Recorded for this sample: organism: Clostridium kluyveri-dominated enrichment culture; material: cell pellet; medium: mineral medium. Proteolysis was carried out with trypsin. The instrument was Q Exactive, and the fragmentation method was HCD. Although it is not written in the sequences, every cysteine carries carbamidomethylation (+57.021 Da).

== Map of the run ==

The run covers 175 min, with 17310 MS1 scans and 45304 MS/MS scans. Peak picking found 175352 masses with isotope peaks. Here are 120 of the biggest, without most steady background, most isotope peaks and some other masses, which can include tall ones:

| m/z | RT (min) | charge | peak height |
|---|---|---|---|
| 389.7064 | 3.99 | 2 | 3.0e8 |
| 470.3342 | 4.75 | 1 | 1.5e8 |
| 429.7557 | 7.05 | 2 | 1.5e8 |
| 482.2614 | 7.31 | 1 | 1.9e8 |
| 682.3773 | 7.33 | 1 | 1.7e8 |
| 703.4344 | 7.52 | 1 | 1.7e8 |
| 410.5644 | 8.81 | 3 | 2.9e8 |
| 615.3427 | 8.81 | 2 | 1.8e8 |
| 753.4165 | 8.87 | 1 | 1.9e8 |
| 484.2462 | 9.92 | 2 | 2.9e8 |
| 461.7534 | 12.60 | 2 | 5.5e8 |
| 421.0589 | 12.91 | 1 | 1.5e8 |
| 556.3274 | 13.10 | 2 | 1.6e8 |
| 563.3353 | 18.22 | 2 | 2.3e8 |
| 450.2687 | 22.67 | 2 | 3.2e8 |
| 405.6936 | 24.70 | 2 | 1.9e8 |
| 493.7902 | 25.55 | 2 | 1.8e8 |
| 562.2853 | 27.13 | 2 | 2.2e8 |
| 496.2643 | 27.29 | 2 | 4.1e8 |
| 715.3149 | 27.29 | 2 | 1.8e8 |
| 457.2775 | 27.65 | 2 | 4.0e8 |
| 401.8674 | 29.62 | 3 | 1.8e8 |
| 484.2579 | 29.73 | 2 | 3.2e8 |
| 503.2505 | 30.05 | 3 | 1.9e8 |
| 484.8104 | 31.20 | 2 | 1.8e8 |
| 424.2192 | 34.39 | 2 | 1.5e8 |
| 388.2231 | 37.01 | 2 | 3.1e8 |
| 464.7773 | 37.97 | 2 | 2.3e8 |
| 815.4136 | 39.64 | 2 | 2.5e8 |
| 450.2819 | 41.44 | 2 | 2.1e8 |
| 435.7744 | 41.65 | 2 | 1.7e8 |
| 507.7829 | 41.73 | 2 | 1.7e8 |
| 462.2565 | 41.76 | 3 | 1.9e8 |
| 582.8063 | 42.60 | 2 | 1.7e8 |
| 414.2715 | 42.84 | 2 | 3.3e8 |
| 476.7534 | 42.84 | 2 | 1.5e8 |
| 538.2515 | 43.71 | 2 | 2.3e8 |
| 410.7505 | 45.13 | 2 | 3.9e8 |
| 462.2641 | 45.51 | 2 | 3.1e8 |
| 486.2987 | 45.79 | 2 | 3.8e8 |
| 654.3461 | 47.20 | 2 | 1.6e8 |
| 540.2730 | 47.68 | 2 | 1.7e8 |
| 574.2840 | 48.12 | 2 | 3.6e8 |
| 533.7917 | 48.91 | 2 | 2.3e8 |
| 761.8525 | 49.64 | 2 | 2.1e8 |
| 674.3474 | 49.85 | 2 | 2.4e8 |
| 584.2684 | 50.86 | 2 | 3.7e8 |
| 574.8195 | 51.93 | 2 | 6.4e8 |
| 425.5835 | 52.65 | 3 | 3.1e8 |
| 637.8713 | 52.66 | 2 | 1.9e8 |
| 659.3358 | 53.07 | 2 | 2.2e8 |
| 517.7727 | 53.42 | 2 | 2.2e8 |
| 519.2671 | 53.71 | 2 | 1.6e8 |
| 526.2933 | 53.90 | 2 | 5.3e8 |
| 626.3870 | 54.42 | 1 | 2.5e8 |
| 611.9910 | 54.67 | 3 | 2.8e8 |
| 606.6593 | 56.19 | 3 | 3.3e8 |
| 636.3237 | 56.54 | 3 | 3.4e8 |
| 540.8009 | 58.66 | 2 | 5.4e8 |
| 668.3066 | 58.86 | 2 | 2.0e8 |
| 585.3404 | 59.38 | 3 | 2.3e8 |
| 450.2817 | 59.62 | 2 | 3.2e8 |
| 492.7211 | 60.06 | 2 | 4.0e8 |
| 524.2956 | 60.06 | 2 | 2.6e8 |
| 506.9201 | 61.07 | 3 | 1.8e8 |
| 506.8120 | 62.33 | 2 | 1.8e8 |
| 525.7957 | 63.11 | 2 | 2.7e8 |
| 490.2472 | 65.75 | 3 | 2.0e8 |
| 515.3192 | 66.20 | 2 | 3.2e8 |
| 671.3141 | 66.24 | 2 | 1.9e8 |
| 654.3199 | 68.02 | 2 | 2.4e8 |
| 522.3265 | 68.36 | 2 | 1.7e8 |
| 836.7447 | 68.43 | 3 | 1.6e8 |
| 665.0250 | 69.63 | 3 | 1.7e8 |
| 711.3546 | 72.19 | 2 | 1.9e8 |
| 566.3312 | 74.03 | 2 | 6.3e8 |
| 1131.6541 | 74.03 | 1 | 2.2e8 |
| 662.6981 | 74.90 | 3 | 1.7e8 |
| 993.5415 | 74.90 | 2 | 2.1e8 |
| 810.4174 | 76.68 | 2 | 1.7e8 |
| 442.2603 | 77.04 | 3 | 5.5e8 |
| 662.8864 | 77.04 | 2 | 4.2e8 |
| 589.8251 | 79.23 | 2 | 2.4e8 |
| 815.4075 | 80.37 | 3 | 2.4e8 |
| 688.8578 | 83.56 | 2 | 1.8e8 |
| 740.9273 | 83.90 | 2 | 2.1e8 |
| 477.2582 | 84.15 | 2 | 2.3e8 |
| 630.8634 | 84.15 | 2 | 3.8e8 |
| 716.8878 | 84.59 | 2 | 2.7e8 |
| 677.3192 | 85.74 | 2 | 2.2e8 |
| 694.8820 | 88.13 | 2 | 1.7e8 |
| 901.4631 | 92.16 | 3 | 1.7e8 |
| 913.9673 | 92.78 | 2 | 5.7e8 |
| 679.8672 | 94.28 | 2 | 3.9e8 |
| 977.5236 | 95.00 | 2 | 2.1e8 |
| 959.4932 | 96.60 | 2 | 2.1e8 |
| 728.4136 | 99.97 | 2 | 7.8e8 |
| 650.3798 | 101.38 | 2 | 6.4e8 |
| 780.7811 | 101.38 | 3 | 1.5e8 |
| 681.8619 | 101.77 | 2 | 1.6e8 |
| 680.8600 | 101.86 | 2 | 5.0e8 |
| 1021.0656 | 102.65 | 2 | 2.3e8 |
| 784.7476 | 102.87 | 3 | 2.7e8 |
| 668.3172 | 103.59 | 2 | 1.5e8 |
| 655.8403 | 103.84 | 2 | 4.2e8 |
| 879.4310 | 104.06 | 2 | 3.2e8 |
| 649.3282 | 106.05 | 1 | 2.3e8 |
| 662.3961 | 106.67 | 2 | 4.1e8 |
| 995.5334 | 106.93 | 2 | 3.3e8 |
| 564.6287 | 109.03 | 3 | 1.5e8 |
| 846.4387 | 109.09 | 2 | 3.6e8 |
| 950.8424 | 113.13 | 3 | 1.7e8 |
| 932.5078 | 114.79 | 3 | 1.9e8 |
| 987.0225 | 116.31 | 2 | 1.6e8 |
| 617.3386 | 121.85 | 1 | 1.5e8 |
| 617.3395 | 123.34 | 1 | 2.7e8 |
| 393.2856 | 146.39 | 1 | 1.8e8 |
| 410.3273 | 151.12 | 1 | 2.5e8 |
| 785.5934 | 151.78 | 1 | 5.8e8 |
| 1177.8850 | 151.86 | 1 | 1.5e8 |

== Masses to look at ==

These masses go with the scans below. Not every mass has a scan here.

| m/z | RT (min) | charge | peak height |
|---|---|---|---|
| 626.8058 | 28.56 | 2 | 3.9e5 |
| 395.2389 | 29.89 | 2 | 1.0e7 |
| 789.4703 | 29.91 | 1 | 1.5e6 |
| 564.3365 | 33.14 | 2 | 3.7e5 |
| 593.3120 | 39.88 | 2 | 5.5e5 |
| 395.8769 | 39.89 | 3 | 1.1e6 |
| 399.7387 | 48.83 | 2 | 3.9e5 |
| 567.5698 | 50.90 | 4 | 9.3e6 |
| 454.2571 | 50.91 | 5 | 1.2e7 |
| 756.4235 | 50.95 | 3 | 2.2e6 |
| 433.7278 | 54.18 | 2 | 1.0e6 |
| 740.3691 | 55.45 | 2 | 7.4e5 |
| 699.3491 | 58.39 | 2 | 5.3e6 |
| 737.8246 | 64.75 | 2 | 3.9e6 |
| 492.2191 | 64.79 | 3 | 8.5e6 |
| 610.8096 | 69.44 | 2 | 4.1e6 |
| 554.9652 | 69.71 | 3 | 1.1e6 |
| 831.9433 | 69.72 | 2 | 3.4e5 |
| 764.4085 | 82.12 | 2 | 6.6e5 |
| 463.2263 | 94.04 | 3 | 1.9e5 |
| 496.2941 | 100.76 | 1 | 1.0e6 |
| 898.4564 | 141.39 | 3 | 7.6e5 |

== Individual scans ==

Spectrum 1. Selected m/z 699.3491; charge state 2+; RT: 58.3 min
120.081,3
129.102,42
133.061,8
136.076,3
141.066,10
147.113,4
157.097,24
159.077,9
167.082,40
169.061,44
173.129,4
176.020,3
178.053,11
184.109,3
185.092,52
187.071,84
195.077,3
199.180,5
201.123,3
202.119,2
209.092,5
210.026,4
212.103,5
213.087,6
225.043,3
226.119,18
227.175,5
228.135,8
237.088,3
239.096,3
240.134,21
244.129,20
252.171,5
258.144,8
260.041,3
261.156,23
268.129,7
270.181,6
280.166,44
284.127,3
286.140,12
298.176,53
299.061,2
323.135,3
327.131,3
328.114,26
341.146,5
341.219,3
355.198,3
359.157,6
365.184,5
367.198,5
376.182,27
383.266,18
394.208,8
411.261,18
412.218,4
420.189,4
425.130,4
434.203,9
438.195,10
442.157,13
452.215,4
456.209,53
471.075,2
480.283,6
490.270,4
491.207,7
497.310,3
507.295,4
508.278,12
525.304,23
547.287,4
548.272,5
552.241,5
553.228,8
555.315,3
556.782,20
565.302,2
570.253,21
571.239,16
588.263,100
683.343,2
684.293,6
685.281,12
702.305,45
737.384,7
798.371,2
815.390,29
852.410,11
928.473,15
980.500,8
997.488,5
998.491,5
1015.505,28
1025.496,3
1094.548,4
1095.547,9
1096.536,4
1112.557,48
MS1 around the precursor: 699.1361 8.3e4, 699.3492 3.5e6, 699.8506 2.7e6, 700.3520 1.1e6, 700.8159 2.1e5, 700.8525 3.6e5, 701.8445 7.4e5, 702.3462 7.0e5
Best candidate: EGVPSIINPDDKN
Confidence in the match: very high
Peak labels: internal GV-CO at 129.102, y(1) at 133.061, internal GV at 157.097, a(2) at 159.077, internal PS-H2O at 167.082, b(2)-H2O at 169.061, internal SI-CO at 173.129, internal NP-CO at 184.109, internal PS at 185.092, b(2) at 187.071, internal II-CO at 199.180, internal SI at 201.123, internal NP at 212.103, internal PD at 213.087, internal II at 227.175, internal IN at 228.135, y(2)-NH3 at 244.129, a(3) at 258.144, y(2) at 261.156, b(3)-H2O at 268.129, internal PSI-H2O at 280.166, b(3) at 286.140, internal PSI at 298.176, internal NPD at 327.131, internal PDD at 328.114, internal IIN at 341.219, y(3)-NH3 at 359.157, b(4)-H2O at 365.184, y(3) at 376.182, internal PSII at 411.261, internal NPDD at 442.157, b(5)-H2O at 452.215, internal PDDK at 456.209, y(4) at 491.207, internal PSIIN at 525.304, y(10)-NH3++ at 548.272, y(10)++ at 556.782, b(6)-H2O at 565.302, y(5)-H2O at 570.253, y(5)-NH3 at 571.239, y(5) at 588.263, y(6)-H2O at 684.293, y(6)-NH3 at 685.281, y(6) at 702.305, y(7) at 815.390, y(8) at 928.473, y(9)-H2O at 997.488, y(9)-H2O M+1 at 998.491, y(9) at 1015.505, y(10)-H2O at 1094.548, y(10) at 1112.557

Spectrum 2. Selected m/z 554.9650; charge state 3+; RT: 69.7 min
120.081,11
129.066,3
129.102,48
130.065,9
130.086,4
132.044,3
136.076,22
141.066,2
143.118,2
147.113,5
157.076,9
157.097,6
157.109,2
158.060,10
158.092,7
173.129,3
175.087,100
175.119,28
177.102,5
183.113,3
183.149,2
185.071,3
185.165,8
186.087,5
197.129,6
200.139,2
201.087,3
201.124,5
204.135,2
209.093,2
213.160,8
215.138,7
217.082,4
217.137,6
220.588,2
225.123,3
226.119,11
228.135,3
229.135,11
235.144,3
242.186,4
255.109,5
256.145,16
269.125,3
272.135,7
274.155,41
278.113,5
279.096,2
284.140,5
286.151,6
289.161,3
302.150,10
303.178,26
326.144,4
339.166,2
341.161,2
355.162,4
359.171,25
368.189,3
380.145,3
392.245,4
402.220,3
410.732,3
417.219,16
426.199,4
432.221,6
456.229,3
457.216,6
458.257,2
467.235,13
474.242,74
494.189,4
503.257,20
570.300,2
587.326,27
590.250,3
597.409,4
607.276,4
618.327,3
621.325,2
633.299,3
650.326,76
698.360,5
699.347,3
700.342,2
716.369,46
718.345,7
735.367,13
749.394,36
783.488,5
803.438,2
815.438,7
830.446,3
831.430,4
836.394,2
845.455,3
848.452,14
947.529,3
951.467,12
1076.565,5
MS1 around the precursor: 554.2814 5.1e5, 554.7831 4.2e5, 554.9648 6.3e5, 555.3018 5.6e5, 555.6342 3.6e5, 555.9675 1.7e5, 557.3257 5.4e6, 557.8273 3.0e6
Best candidate: LKTDYNLVELGGANR
Confidence in the match: very high
Peak labels: immonium Y at 136.076, y(1)-H2O at 157.109, y(1)-NH3 at 158.092, y(1) at 175.119, internal GGA at 186.087, internal LGG at 228.135, b(2) at 242.186, y(2)-NH3 at 272.135, y(2) at 289.161, b(6)++ at 368.189, internal TDY at 380.145, y(4) at 417.219, y(5)-NH3 at 457.216, b(4) at 458.257, y(5) at 474.242, internal TDYN at 494.189, y(6)-NH3 at 570.300, y(6) at 587.326, b(5) at 621.325, y(7)-H2O at 698.360, y(7)-NH3 at 699.347, y(7) at 716.369, b(6)-NH3 at 718.345, b(6) at 735.367, y(8) at 815.438, b(7)-H2O at 830.446, b(7)-NH3 at 831.430, b(7) at 848.452, b(8) at 947.529, b(9) at 1076.565

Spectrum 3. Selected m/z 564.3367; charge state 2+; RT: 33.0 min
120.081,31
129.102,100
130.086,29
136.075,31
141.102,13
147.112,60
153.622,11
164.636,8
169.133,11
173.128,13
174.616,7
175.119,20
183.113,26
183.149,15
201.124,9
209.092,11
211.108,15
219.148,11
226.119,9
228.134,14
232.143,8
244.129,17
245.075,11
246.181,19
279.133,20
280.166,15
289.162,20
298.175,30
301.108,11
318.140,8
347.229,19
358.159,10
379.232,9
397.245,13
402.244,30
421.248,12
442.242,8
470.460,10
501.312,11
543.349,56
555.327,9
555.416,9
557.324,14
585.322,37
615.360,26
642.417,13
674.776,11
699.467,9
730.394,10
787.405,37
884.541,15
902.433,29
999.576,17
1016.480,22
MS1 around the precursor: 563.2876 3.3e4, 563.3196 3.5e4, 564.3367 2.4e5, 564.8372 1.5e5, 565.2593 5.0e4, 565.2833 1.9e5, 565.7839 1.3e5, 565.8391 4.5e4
Best candidate: KDEIVPVTVK
Confidence in the match: very high
Peak labels: y(1)-H2O at 129.102, y(1)-NH3 at 130.086, y(1) at 147.112, b(2)-H2O at 226.119, b(2) at 244.129, y(2) at 246.181, internal PVT-H2O at 280.166, internal PVT at 298.175, y(3) at 347.229, internal DEI at 358.159, internal VPVT at 397.245, y(5) at 543.349, precursor-H2O++ at 555.327, a(5) at 557.324, b(5) at 585.322, y(6) at 642.417, y(8) at 884.541, y(9) at 999.576

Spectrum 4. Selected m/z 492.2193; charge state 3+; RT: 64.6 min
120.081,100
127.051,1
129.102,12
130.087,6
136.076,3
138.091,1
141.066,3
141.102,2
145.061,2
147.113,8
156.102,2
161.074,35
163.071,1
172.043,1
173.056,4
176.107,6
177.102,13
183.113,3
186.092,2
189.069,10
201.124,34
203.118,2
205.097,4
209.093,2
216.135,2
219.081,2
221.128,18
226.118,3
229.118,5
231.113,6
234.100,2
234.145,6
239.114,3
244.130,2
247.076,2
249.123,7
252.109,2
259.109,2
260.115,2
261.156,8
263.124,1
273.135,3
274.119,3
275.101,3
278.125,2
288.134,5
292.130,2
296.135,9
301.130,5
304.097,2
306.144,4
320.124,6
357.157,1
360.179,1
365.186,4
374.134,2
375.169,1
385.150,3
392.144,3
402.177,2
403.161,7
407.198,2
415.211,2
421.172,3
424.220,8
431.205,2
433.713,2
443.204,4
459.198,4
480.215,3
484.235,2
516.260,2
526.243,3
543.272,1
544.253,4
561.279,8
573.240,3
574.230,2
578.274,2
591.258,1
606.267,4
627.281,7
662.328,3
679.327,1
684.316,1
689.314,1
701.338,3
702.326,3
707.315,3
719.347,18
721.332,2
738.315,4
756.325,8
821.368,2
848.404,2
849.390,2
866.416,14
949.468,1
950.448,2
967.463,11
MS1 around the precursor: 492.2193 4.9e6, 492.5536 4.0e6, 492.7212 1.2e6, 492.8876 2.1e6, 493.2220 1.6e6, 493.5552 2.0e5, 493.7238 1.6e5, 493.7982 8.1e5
Best candidate: GMDGFTFGTHYNK
Confidence in the match: very high
Peak labels: immonium F at 120.081, y(1)-H2O at 129.102, y(1)-NH3 at 130.087, immonium Y at 136.076, internal DG-CO at 145.061, y(1) at 147.113, a(2) at 161.074, internal DG at 173.056, internal GF-CO at 177.102, b(2) at 189.069, internal GF at 205.097, internal MD-CO at 219.081, internal FT-CO at 221.128, internal FT-H2O at 231.113, internal TH at 239.114, y(2)-NH3 at 244.130, internal MD at 247.076, internal FT at 249.123, y(2) at 261.156, internal HY-CO at 273.135, internal GTH-H2O at 278.125, internal GFT-H2O at 288.134, internal GTH at 296.135, internal HY at 301.130, b(3) at 304.097, internal GFT at 306.144, internal DGF at 320.124, y(6)++ at 360.179, internal THY at 402.177, internal DGFT at 421.172, y(3) at 424.220, y(7)++ at 433.713, internal FGTH at 443.204, internal GTHY at 459.198, y(8)++ at 484.235, y(4)-H2O at 543.272, y(4)-NH3 at 544.253, y(4) at 561.279, y(5) at 662.328, y(6)-H2O at 701.338, y(6)-NH3 at 702.326, y(6) at 719.347, y(7)-H2O at 848.404, y(7)-NH3 at 849.390, y(7) at 866.416, y(8) at 967.463

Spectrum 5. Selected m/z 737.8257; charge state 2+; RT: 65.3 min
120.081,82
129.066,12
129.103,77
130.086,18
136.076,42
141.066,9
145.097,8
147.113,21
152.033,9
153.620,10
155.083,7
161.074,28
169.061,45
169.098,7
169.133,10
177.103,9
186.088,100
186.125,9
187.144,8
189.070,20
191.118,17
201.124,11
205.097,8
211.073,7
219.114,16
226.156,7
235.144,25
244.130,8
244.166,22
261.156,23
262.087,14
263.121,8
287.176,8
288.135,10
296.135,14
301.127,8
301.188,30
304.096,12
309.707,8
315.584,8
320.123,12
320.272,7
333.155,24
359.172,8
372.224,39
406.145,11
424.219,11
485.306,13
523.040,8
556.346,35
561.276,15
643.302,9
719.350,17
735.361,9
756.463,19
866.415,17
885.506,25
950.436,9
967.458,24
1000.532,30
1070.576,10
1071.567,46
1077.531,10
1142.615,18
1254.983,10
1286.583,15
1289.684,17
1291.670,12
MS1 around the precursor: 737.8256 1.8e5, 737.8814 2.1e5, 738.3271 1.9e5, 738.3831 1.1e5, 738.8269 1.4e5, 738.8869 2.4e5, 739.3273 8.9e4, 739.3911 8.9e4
Same neutral mass as scan 4, at another charge. The peaks in common include scan 4's b(3), y(1), y(2), y(3), y(4), y(6), y(7) and y(8).
Best candidate: GMDGFTFGTHYNK
Confidence in the match: very high
Peak labels: immonium F at 120.081, y(1)-H2O at 129.103, y(1)-NH3 at 130.086, immonium Y at 136.076, y(1) at 147.113, a(2) at 161.074, b(2) at 189.070, y(2)-NH3 at 244.130, y(2) at 261.156, internal GTH at 296.135, b(3) at 304.096, internal DGF at 320.123, y(3) at 424.219, y(4) at 561.276, y(6) at 719.350, y(7) at 866.415, y(8)-NH3 at 950.436, y(8) at 967.458, y(11) at 1286.583

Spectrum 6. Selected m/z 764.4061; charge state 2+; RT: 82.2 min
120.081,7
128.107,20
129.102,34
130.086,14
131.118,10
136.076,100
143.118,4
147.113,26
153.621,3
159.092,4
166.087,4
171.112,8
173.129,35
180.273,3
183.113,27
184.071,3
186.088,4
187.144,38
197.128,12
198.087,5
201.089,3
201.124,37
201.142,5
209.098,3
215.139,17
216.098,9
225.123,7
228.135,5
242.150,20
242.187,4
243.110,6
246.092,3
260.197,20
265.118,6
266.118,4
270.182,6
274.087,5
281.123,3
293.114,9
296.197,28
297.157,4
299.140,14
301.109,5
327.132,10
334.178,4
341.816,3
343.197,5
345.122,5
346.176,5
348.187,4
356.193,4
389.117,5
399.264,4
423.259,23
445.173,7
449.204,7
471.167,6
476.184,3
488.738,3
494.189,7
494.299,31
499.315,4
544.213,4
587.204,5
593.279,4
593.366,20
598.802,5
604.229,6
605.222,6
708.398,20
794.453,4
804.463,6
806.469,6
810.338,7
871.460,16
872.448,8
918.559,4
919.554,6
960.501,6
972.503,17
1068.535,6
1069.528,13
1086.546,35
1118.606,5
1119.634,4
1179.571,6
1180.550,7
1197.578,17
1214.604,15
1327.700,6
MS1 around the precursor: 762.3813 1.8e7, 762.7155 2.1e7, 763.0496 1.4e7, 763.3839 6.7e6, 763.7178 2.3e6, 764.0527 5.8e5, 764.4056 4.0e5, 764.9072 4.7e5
Best candidate: VTIQNTYDVAYLK
Confidence in the match: very high
Peak labels: y(1)-H2O at 129.102, y(1)-NH3 at 130.086, immonium Y at 136.076, internal VA-CO at 143.118, y(1) at 147.113, internal VA at 171.112, a(2) at 173.129, b(2)-H2O at 183.113, internal TI-CO at 187.144, internal TI-H2O at 197.128, internal NT-H2O at 198.087, b(2) at 201.124, internal TI at 215.139, internal NT at 216.098, internal IQ at 242.150, y(2)-H2O at 242.187, internal QN at 243.110, y(2) at 260.197, internal TY at 265.118, b(3)-H2O at 296.197, internal VAY at 334.178, internal TIQ at 343.197, internal IQN at 356.193, y(3) at 423.259, internal YDVA at 449.204, internal NTYD at 494.189, y(4) at 494.299, y(5) at 593.366, y(10)-H2O++ at 598.802, y(6) at 708.398, y(7) at 871.460, y(8) at 972.503, y(9)-H2O at 1068.535, y(9)-NH3 at 1069.528, y(9) at 1086.546, y(10)-NH3 at 1197.578, y(10) at 1214.604, y(11) at 1327.700

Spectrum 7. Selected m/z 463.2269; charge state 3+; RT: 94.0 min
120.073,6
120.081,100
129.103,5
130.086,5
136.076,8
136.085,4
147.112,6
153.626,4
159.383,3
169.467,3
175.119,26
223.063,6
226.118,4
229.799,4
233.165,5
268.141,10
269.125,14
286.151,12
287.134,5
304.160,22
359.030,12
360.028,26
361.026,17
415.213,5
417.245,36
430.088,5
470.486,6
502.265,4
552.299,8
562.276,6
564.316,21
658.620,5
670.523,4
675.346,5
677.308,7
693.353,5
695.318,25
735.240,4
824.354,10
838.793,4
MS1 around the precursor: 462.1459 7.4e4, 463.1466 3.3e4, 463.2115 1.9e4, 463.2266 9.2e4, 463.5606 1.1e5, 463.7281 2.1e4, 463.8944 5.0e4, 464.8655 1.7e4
Best candidate: ERFFDEFLER
Confidence in the match: very high
Peak labels: immonium F at 120.081, y(1) at 175.119, b(2)-H2O at 268.141, b(2)-NH3 at 269.125, b(2) at 286.151, y(2)-NH3 at 287.134, y(2) at 304.160, b(3)-H2O at 415.213, y(3) at 417.245, b(4)-H2O at 562.276, y(4) at 564.316, y(5)-H2O at 675.346, b(5)-H2O at 677.308, y(5) at 693.353, b(5) at 695.318, b(6) at 824.354

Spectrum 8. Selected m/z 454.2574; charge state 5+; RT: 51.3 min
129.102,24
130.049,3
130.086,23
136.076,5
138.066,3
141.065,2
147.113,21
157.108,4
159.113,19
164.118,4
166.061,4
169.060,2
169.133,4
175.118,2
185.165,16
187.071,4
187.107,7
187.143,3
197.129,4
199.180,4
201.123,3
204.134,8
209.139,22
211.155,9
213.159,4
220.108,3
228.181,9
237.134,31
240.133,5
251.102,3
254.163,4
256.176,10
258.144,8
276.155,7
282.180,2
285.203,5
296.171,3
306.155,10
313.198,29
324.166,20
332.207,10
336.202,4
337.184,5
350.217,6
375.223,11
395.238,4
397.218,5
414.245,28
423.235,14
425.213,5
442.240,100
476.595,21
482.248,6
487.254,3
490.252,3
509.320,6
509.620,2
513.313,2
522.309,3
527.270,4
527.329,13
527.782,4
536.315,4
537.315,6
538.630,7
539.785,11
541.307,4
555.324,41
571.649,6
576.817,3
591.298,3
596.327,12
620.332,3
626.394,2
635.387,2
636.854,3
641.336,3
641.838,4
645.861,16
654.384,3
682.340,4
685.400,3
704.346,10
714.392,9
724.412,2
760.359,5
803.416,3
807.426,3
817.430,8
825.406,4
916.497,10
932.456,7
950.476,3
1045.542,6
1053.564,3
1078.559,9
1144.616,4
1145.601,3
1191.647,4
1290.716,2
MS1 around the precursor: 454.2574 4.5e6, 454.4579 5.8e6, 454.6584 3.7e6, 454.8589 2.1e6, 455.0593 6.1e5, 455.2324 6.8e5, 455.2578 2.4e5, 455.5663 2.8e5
Best candidate: RVGELVSVHVIPRPHTDVEK
Confidence in the match: very high
Peak labels: y(1)-H2O at 129.102, y(1)-NH3 at 130.086, y(1) at 147.113, internal VS-CO at 159.113, internal GE-H2O at 169.060, internal LV-CO at 185.165, internal GE at 187.071, internal VS at 187.107, internal VH-CO at 209.139, internal LV at 213.159, a(2) at 228.181, internal VH at 237.134, internal PR at 254.163, b(2) at 256.176, y(2)-H2O at 258.144, y(2) at 276.155, a(3) at 285.203, b(3)-NH3 at 296.171, internal SVH-H2O at 306.155, b(3) at 313.198, internal SVH at 324.166, internal VHV at 336.202, internal HVI at 350.217, y(3) at 375.223, a(4) at 414.245, internal VSVH at 423.235, b(4)-NH3 at 425.213, b(4) at 442.240, y(12)+++ at 476.595, y(8)-H2O++ at 482.248, y(4) at 490.252, y(13)+++ at 509.620, a(5) at 527.329, b(5)-H2O at 537.315, y(14)+++ at 538.630, y(9)++ at 539.785, b(5) at 555.324, y(15)+++ at 571.649, y(5) at 591.298, y(10)++ at 596.327, y(11)-H2O++ at 636.854, y(11)++ at 645.861, internal PRPHTD at 704.346, y(12)++ at 714.392, y(7) at 825.406, y(9) at 1078.559, y(10) at 1191.647, y(11) at 1290.716

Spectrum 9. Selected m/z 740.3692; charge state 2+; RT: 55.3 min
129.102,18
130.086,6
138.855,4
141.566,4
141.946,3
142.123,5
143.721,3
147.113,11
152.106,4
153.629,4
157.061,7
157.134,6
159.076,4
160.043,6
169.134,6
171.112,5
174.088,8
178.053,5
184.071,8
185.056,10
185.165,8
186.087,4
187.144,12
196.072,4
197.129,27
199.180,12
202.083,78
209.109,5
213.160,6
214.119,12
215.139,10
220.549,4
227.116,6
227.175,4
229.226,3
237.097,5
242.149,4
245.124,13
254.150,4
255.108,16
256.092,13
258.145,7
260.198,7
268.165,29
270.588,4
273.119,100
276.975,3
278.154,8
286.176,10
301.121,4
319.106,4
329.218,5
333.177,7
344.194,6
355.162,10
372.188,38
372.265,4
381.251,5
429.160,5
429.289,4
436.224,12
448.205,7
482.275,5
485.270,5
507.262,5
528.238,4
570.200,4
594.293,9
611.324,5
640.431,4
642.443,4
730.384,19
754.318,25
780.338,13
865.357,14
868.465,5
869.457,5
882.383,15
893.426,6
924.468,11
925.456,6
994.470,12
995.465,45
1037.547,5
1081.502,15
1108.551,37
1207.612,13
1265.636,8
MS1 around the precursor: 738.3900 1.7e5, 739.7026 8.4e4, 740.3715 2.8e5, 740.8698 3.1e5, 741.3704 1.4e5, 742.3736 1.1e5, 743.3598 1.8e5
Best candidate: NSAVILQCSASAMK
Confidence in the match: very high
Peak labels: y(1)-H2O at 129.102, y(1)-NH3 at 130.086, y(1) at 147.113, internal SA at 159.076, internal AV at 171.112, a(2) at 174.088, b(2)-H2O at 184.071, b(2)-NH3 at 185.056, internal VI-CO at 185.165, internal IL-CO at 199.180, b(2) at 202.083, internal VI at 213.160, internal IL at 227.175, internal LQ at 242.149, a(3) at 245.124, b(3)-H2O at 255.108, b(3)-NH3 at 256.092, internal SAV at 258.145, b(3) at 273.119, y(2) at 278.154, internal CSA at 319.106, a(4) at 344.194, b(4)-NH3 at 355.162, b(4) at 372.188, y(4) at 436.224, b(5) at 485.270, y(5) at 507.262, y(6) at 594.293, y(7) at 754.318, y(8)-NH3 at 865.357, y(8) at 882.383, y(9) at 995.465, y(10) at 1108.551, y(11) at 1207.612

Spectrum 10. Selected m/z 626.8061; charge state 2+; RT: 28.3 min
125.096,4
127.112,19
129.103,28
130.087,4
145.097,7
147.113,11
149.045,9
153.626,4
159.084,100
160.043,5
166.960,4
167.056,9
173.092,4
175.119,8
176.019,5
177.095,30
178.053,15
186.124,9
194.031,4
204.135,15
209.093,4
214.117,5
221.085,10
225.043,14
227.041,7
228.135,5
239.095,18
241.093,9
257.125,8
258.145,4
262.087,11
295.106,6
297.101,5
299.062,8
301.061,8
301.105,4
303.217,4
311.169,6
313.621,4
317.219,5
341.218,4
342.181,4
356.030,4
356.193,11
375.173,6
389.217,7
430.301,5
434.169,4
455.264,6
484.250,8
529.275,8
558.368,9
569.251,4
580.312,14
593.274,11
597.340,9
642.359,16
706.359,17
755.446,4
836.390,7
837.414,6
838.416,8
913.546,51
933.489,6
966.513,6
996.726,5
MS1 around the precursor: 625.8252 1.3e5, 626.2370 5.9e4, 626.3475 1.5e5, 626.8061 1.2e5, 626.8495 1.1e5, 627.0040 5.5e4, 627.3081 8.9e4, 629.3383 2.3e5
Best candidate: TAM(+15.99)NILGM(+15.99)NAGK
Confidence in the match: high
Peak labels: y(1)-H2O at 129.103, y(1)-NH3 at 130.087, a(2) at 145.097, y(1) at 147.113, b(2) at 173.092, y(2)-H2O at 186.124, y(2) at 204.135, y(3)-NH3 at 258.145, y(4) at 389.217, b(4) at 434.169, y(6)-CH4SO at 529.275, y(6) at 593.274, y(7)-CH4SO at 642.359, y(7) at 706.359, y(8)-CH4SO at 755.446, y(9) at 933.489

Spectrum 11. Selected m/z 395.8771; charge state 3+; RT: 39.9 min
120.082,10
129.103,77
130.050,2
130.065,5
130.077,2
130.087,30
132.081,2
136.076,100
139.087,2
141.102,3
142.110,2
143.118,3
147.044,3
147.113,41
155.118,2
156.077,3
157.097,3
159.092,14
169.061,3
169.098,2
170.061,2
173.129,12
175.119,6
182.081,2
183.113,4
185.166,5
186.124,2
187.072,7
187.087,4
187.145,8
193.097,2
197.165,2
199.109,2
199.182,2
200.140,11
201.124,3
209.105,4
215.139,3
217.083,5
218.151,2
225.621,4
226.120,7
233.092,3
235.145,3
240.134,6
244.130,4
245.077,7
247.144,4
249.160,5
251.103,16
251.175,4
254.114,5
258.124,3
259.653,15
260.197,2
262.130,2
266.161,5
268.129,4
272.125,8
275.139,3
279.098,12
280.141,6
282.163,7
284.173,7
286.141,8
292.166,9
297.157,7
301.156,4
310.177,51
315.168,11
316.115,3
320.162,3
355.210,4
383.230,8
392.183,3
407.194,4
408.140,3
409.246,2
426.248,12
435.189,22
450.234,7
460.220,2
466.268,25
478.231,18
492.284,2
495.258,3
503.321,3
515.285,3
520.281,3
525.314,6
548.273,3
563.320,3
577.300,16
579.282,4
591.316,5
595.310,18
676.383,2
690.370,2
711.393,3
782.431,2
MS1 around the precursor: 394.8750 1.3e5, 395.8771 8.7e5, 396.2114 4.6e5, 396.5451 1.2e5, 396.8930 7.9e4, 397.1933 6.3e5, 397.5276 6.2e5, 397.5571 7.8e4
Best candidate: AKDYIEGVYK
Confidence in the match: very high
Peak labels: y(1)-H2O at 129.103, y(1)-NH3 at 130.087, immonium Y at 136.076, y(1) at 147.113, internal GV at 157.097, internal EG-H2O at 169.061, b(2)-NH3 at 183.113, internal EG at 187.072, b(2) at 200.140, internal KD at 244.130, internal DY-CO at 251.103, internal EGV-H2O at 268.129, internal DY at 279.098, internal EGV at 286.141, y(2)-H2O at 292.166, b(3)-H2O at 297.157, y(2) at 310.177, b(3) at 315.168, internal GVY at 320.162, internal DYI at 392.183, internal KDY at 407.194, y(3) at 409.246, a(4) at 450.234, b(4)-H2O at 460.220, y(4) at 466.268, b(4) at 478.231, internal KDYI at 520.281, a(5) at 563.320, y(5)-H2O at 577.300, b(5) at 591.316, y(5) at 595.310

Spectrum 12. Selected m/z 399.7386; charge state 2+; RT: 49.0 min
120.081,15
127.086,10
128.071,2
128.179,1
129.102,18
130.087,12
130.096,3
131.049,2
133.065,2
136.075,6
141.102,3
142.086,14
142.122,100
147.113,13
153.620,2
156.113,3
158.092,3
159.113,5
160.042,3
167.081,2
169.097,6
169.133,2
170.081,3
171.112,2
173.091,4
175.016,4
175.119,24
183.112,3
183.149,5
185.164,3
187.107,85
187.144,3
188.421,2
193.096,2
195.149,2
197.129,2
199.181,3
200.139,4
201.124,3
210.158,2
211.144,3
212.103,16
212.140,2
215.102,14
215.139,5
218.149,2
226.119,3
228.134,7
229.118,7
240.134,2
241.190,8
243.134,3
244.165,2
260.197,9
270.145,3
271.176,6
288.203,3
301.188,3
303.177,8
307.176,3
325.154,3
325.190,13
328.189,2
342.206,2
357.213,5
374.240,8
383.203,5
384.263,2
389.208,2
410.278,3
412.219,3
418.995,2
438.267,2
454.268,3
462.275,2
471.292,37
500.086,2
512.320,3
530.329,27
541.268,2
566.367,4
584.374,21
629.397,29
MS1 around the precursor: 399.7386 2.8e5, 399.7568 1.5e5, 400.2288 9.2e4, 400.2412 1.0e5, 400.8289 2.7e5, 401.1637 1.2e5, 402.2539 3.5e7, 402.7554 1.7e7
Best candidate: DVLPNLK
Confidence in the match: high
Peak labels: y(1)-H2O at 129.102, y(1)-NH3 at 130.087, y(1) at 147.113, a(2) at 187.107, b(2) at 215.102, y(2) at 260.197, b(3) at 328.189, y(3)-NH3 at 357.213, y(3) at 374.240, y(4)-NH3 at 454.268, y(4) at 471.292, y(5) at 584.374

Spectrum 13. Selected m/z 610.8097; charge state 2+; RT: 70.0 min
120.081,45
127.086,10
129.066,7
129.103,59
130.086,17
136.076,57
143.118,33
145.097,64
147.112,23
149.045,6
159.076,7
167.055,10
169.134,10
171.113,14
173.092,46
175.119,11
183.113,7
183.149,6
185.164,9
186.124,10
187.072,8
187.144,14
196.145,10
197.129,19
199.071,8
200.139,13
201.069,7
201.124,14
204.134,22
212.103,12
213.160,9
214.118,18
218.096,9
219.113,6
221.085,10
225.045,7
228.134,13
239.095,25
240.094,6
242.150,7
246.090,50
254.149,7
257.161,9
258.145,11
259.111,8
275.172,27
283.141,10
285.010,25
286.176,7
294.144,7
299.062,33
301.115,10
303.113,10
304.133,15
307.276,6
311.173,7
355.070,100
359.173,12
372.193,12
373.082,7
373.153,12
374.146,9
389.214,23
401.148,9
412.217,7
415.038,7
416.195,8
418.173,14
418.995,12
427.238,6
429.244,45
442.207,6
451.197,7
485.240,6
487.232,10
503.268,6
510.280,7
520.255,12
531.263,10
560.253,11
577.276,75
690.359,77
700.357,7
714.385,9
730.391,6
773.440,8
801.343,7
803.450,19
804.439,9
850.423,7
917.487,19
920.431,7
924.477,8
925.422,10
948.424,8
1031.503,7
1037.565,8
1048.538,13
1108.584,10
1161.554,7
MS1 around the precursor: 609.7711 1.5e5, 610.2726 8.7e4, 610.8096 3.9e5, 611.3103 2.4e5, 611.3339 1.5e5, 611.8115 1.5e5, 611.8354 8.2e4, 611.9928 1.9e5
Against scan 10, the neutral mass is about 31.99 Da lighter. Shared peaks include scan 10's b(2), y(1), y(2) and y(4).
Best candidate: TAMNILGMNAGK
Confidence in the match: very high
Peak labels: y(1)-H2O at 129.103, y(1)-NH3 at 130.086, a(2) at 145.097, y(1) at 147.112, b(2) at 173.092, y(2)-H2O at 186.124, y(2) at 204.134, y(3)-H2O at 257.161, y(3)-NH3 at 258.145, y(3) at 275.172, internal GMN at 303.113, b(3) at 304.133, internal MNI at 359.173, internal GMNA at 374.146, y(4) at 389.214, b(4)-NH3 at 401.148, internal LGMN at 416.195, b(4) at 418.173, a(5) at 503.268, y(5) at 520.255, b(5) at 531.263, y(6)-NH3 at 560.253, y(6) at 577.276, y(7) at 690.359, y(8) at 803.450, y(9) at 917.487, y(10)-NH3 at 1031.503

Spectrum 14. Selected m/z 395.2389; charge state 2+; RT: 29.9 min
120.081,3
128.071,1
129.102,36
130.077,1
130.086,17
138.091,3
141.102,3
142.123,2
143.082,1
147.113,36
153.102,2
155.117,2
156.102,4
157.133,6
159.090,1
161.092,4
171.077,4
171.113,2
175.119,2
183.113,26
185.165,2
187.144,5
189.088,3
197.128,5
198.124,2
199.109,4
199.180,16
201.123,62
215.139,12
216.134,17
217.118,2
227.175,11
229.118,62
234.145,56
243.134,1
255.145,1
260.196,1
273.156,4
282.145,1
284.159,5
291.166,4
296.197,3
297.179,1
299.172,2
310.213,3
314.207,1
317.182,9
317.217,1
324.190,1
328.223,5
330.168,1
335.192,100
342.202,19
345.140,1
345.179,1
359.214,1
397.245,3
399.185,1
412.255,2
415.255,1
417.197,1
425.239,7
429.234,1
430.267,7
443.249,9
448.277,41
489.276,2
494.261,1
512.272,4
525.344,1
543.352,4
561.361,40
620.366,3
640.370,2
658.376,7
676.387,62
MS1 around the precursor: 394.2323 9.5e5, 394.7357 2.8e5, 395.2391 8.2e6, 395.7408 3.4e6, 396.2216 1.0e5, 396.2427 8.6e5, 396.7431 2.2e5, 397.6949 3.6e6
Best candidate: IDIITSK
Confidence in the match: high
Peak labels: y(1)-H2O at 129.102, y(1)-NH3 at 130.086, y(1) at 147.113, internal TS-CO at 161.092, internal TS-H2O at 171.077, internal IT-CO at 187.144, internal TS at 189.088, internal IT-H2O at 197.128, internal II-CO at 199.180, a(2) at 201.123, internal IT at 215.139, y(2)-H2O at 216.134, y(2)-NH3 at 217.118, internal II at 227.175, b(2) at 229.118, y(2) at 234.145, internal IIT-H2O at 310.213, a(3) at 314.207, y(3)-H2O at 317.182, b(3)-H2O at 324.190, internal IIT at 328.223, y(3) at 335.192, b(3) at 342.202, internal IITS at 415.255, y(4)-H2O at 430.267, internal DIIT at 443.249, y(4) at 448.277, y(5)-H2O at 543.352, y(5) at 561.361, y(6)-H2O at 658.376, y(6) at 676.387

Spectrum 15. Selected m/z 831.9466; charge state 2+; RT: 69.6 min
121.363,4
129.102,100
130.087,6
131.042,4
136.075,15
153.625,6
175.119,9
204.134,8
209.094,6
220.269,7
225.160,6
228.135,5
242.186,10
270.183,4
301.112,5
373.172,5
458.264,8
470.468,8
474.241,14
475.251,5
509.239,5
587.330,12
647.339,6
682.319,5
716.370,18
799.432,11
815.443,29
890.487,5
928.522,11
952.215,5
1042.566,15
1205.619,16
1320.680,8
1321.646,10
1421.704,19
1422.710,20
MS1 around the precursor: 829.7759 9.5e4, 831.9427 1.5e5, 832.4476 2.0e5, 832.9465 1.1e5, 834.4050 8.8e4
The same neutral mass as scan 2, in a different charge state and at about the same time. Recurring here: scan 2's b(2), b(4), y(1), y(5), y(6), y(7) and y(8).
Best candidate: LKTDYNLVELGGANR
Confidence in the match: very high
Peak labels: immonium Y at 136.075, y(1) at 175.119, b(2)-NH3 at 225.160, internal NL at 228.135, b(2) at 242.186, b(4) at 458.264, y(5) at 474.241, y(6) at 587.330, y(7) at 716.370, y(8) at 815.443, y(9) at 928.522, y(10) at 1042.566, y(11) at 1205.619, y(12) at 1320.680, y(13) at 1421.704, y(13) M+1 at 1422.710

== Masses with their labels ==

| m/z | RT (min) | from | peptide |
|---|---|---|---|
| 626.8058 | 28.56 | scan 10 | TAM(+15.99)NILGM(+15.99)NAGK |
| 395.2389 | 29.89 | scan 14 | IDIITSK |
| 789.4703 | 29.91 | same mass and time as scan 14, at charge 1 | IDIITSK |
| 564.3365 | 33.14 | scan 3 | KDEIVPVTVK |
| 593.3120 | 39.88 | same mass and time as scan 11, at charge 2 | AKDYIEGVYK |
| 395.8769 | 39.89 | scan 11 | AKDYIEGVYK |
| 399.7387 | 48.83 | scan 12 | DVLPNLK |
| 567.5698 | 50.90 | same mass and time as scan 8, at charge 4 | RVGELVSVHVIPRPHTDVEK |
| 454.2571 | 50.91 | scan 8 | RVGELVSVHVIPRPHTDVEK |
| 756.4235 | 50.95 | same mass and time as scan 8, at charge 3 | RVGELVSVHVIPRPHTDVEK |
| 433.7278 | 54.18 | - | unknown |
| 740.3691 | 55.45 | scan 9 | NSAVILQCSASAMK |
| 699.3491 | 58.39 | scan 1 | EGVPSIINPDDKN |
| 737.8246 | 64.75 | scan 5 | GMDGFTFGTHYNK |
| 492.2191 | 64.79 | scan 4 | GMDGFTFGTHYNK |
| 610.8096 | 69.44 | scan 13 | TAMNILGMNAGK |
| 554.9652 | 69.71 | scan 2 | LKTDYNLVELGGANR |
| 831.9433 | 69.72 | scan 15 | LKTDYNLVELGGANR |
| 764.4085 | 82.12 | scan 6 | VTIQNTYDVAYLK |
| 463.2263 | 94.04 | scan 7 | ERFFDEFLER |
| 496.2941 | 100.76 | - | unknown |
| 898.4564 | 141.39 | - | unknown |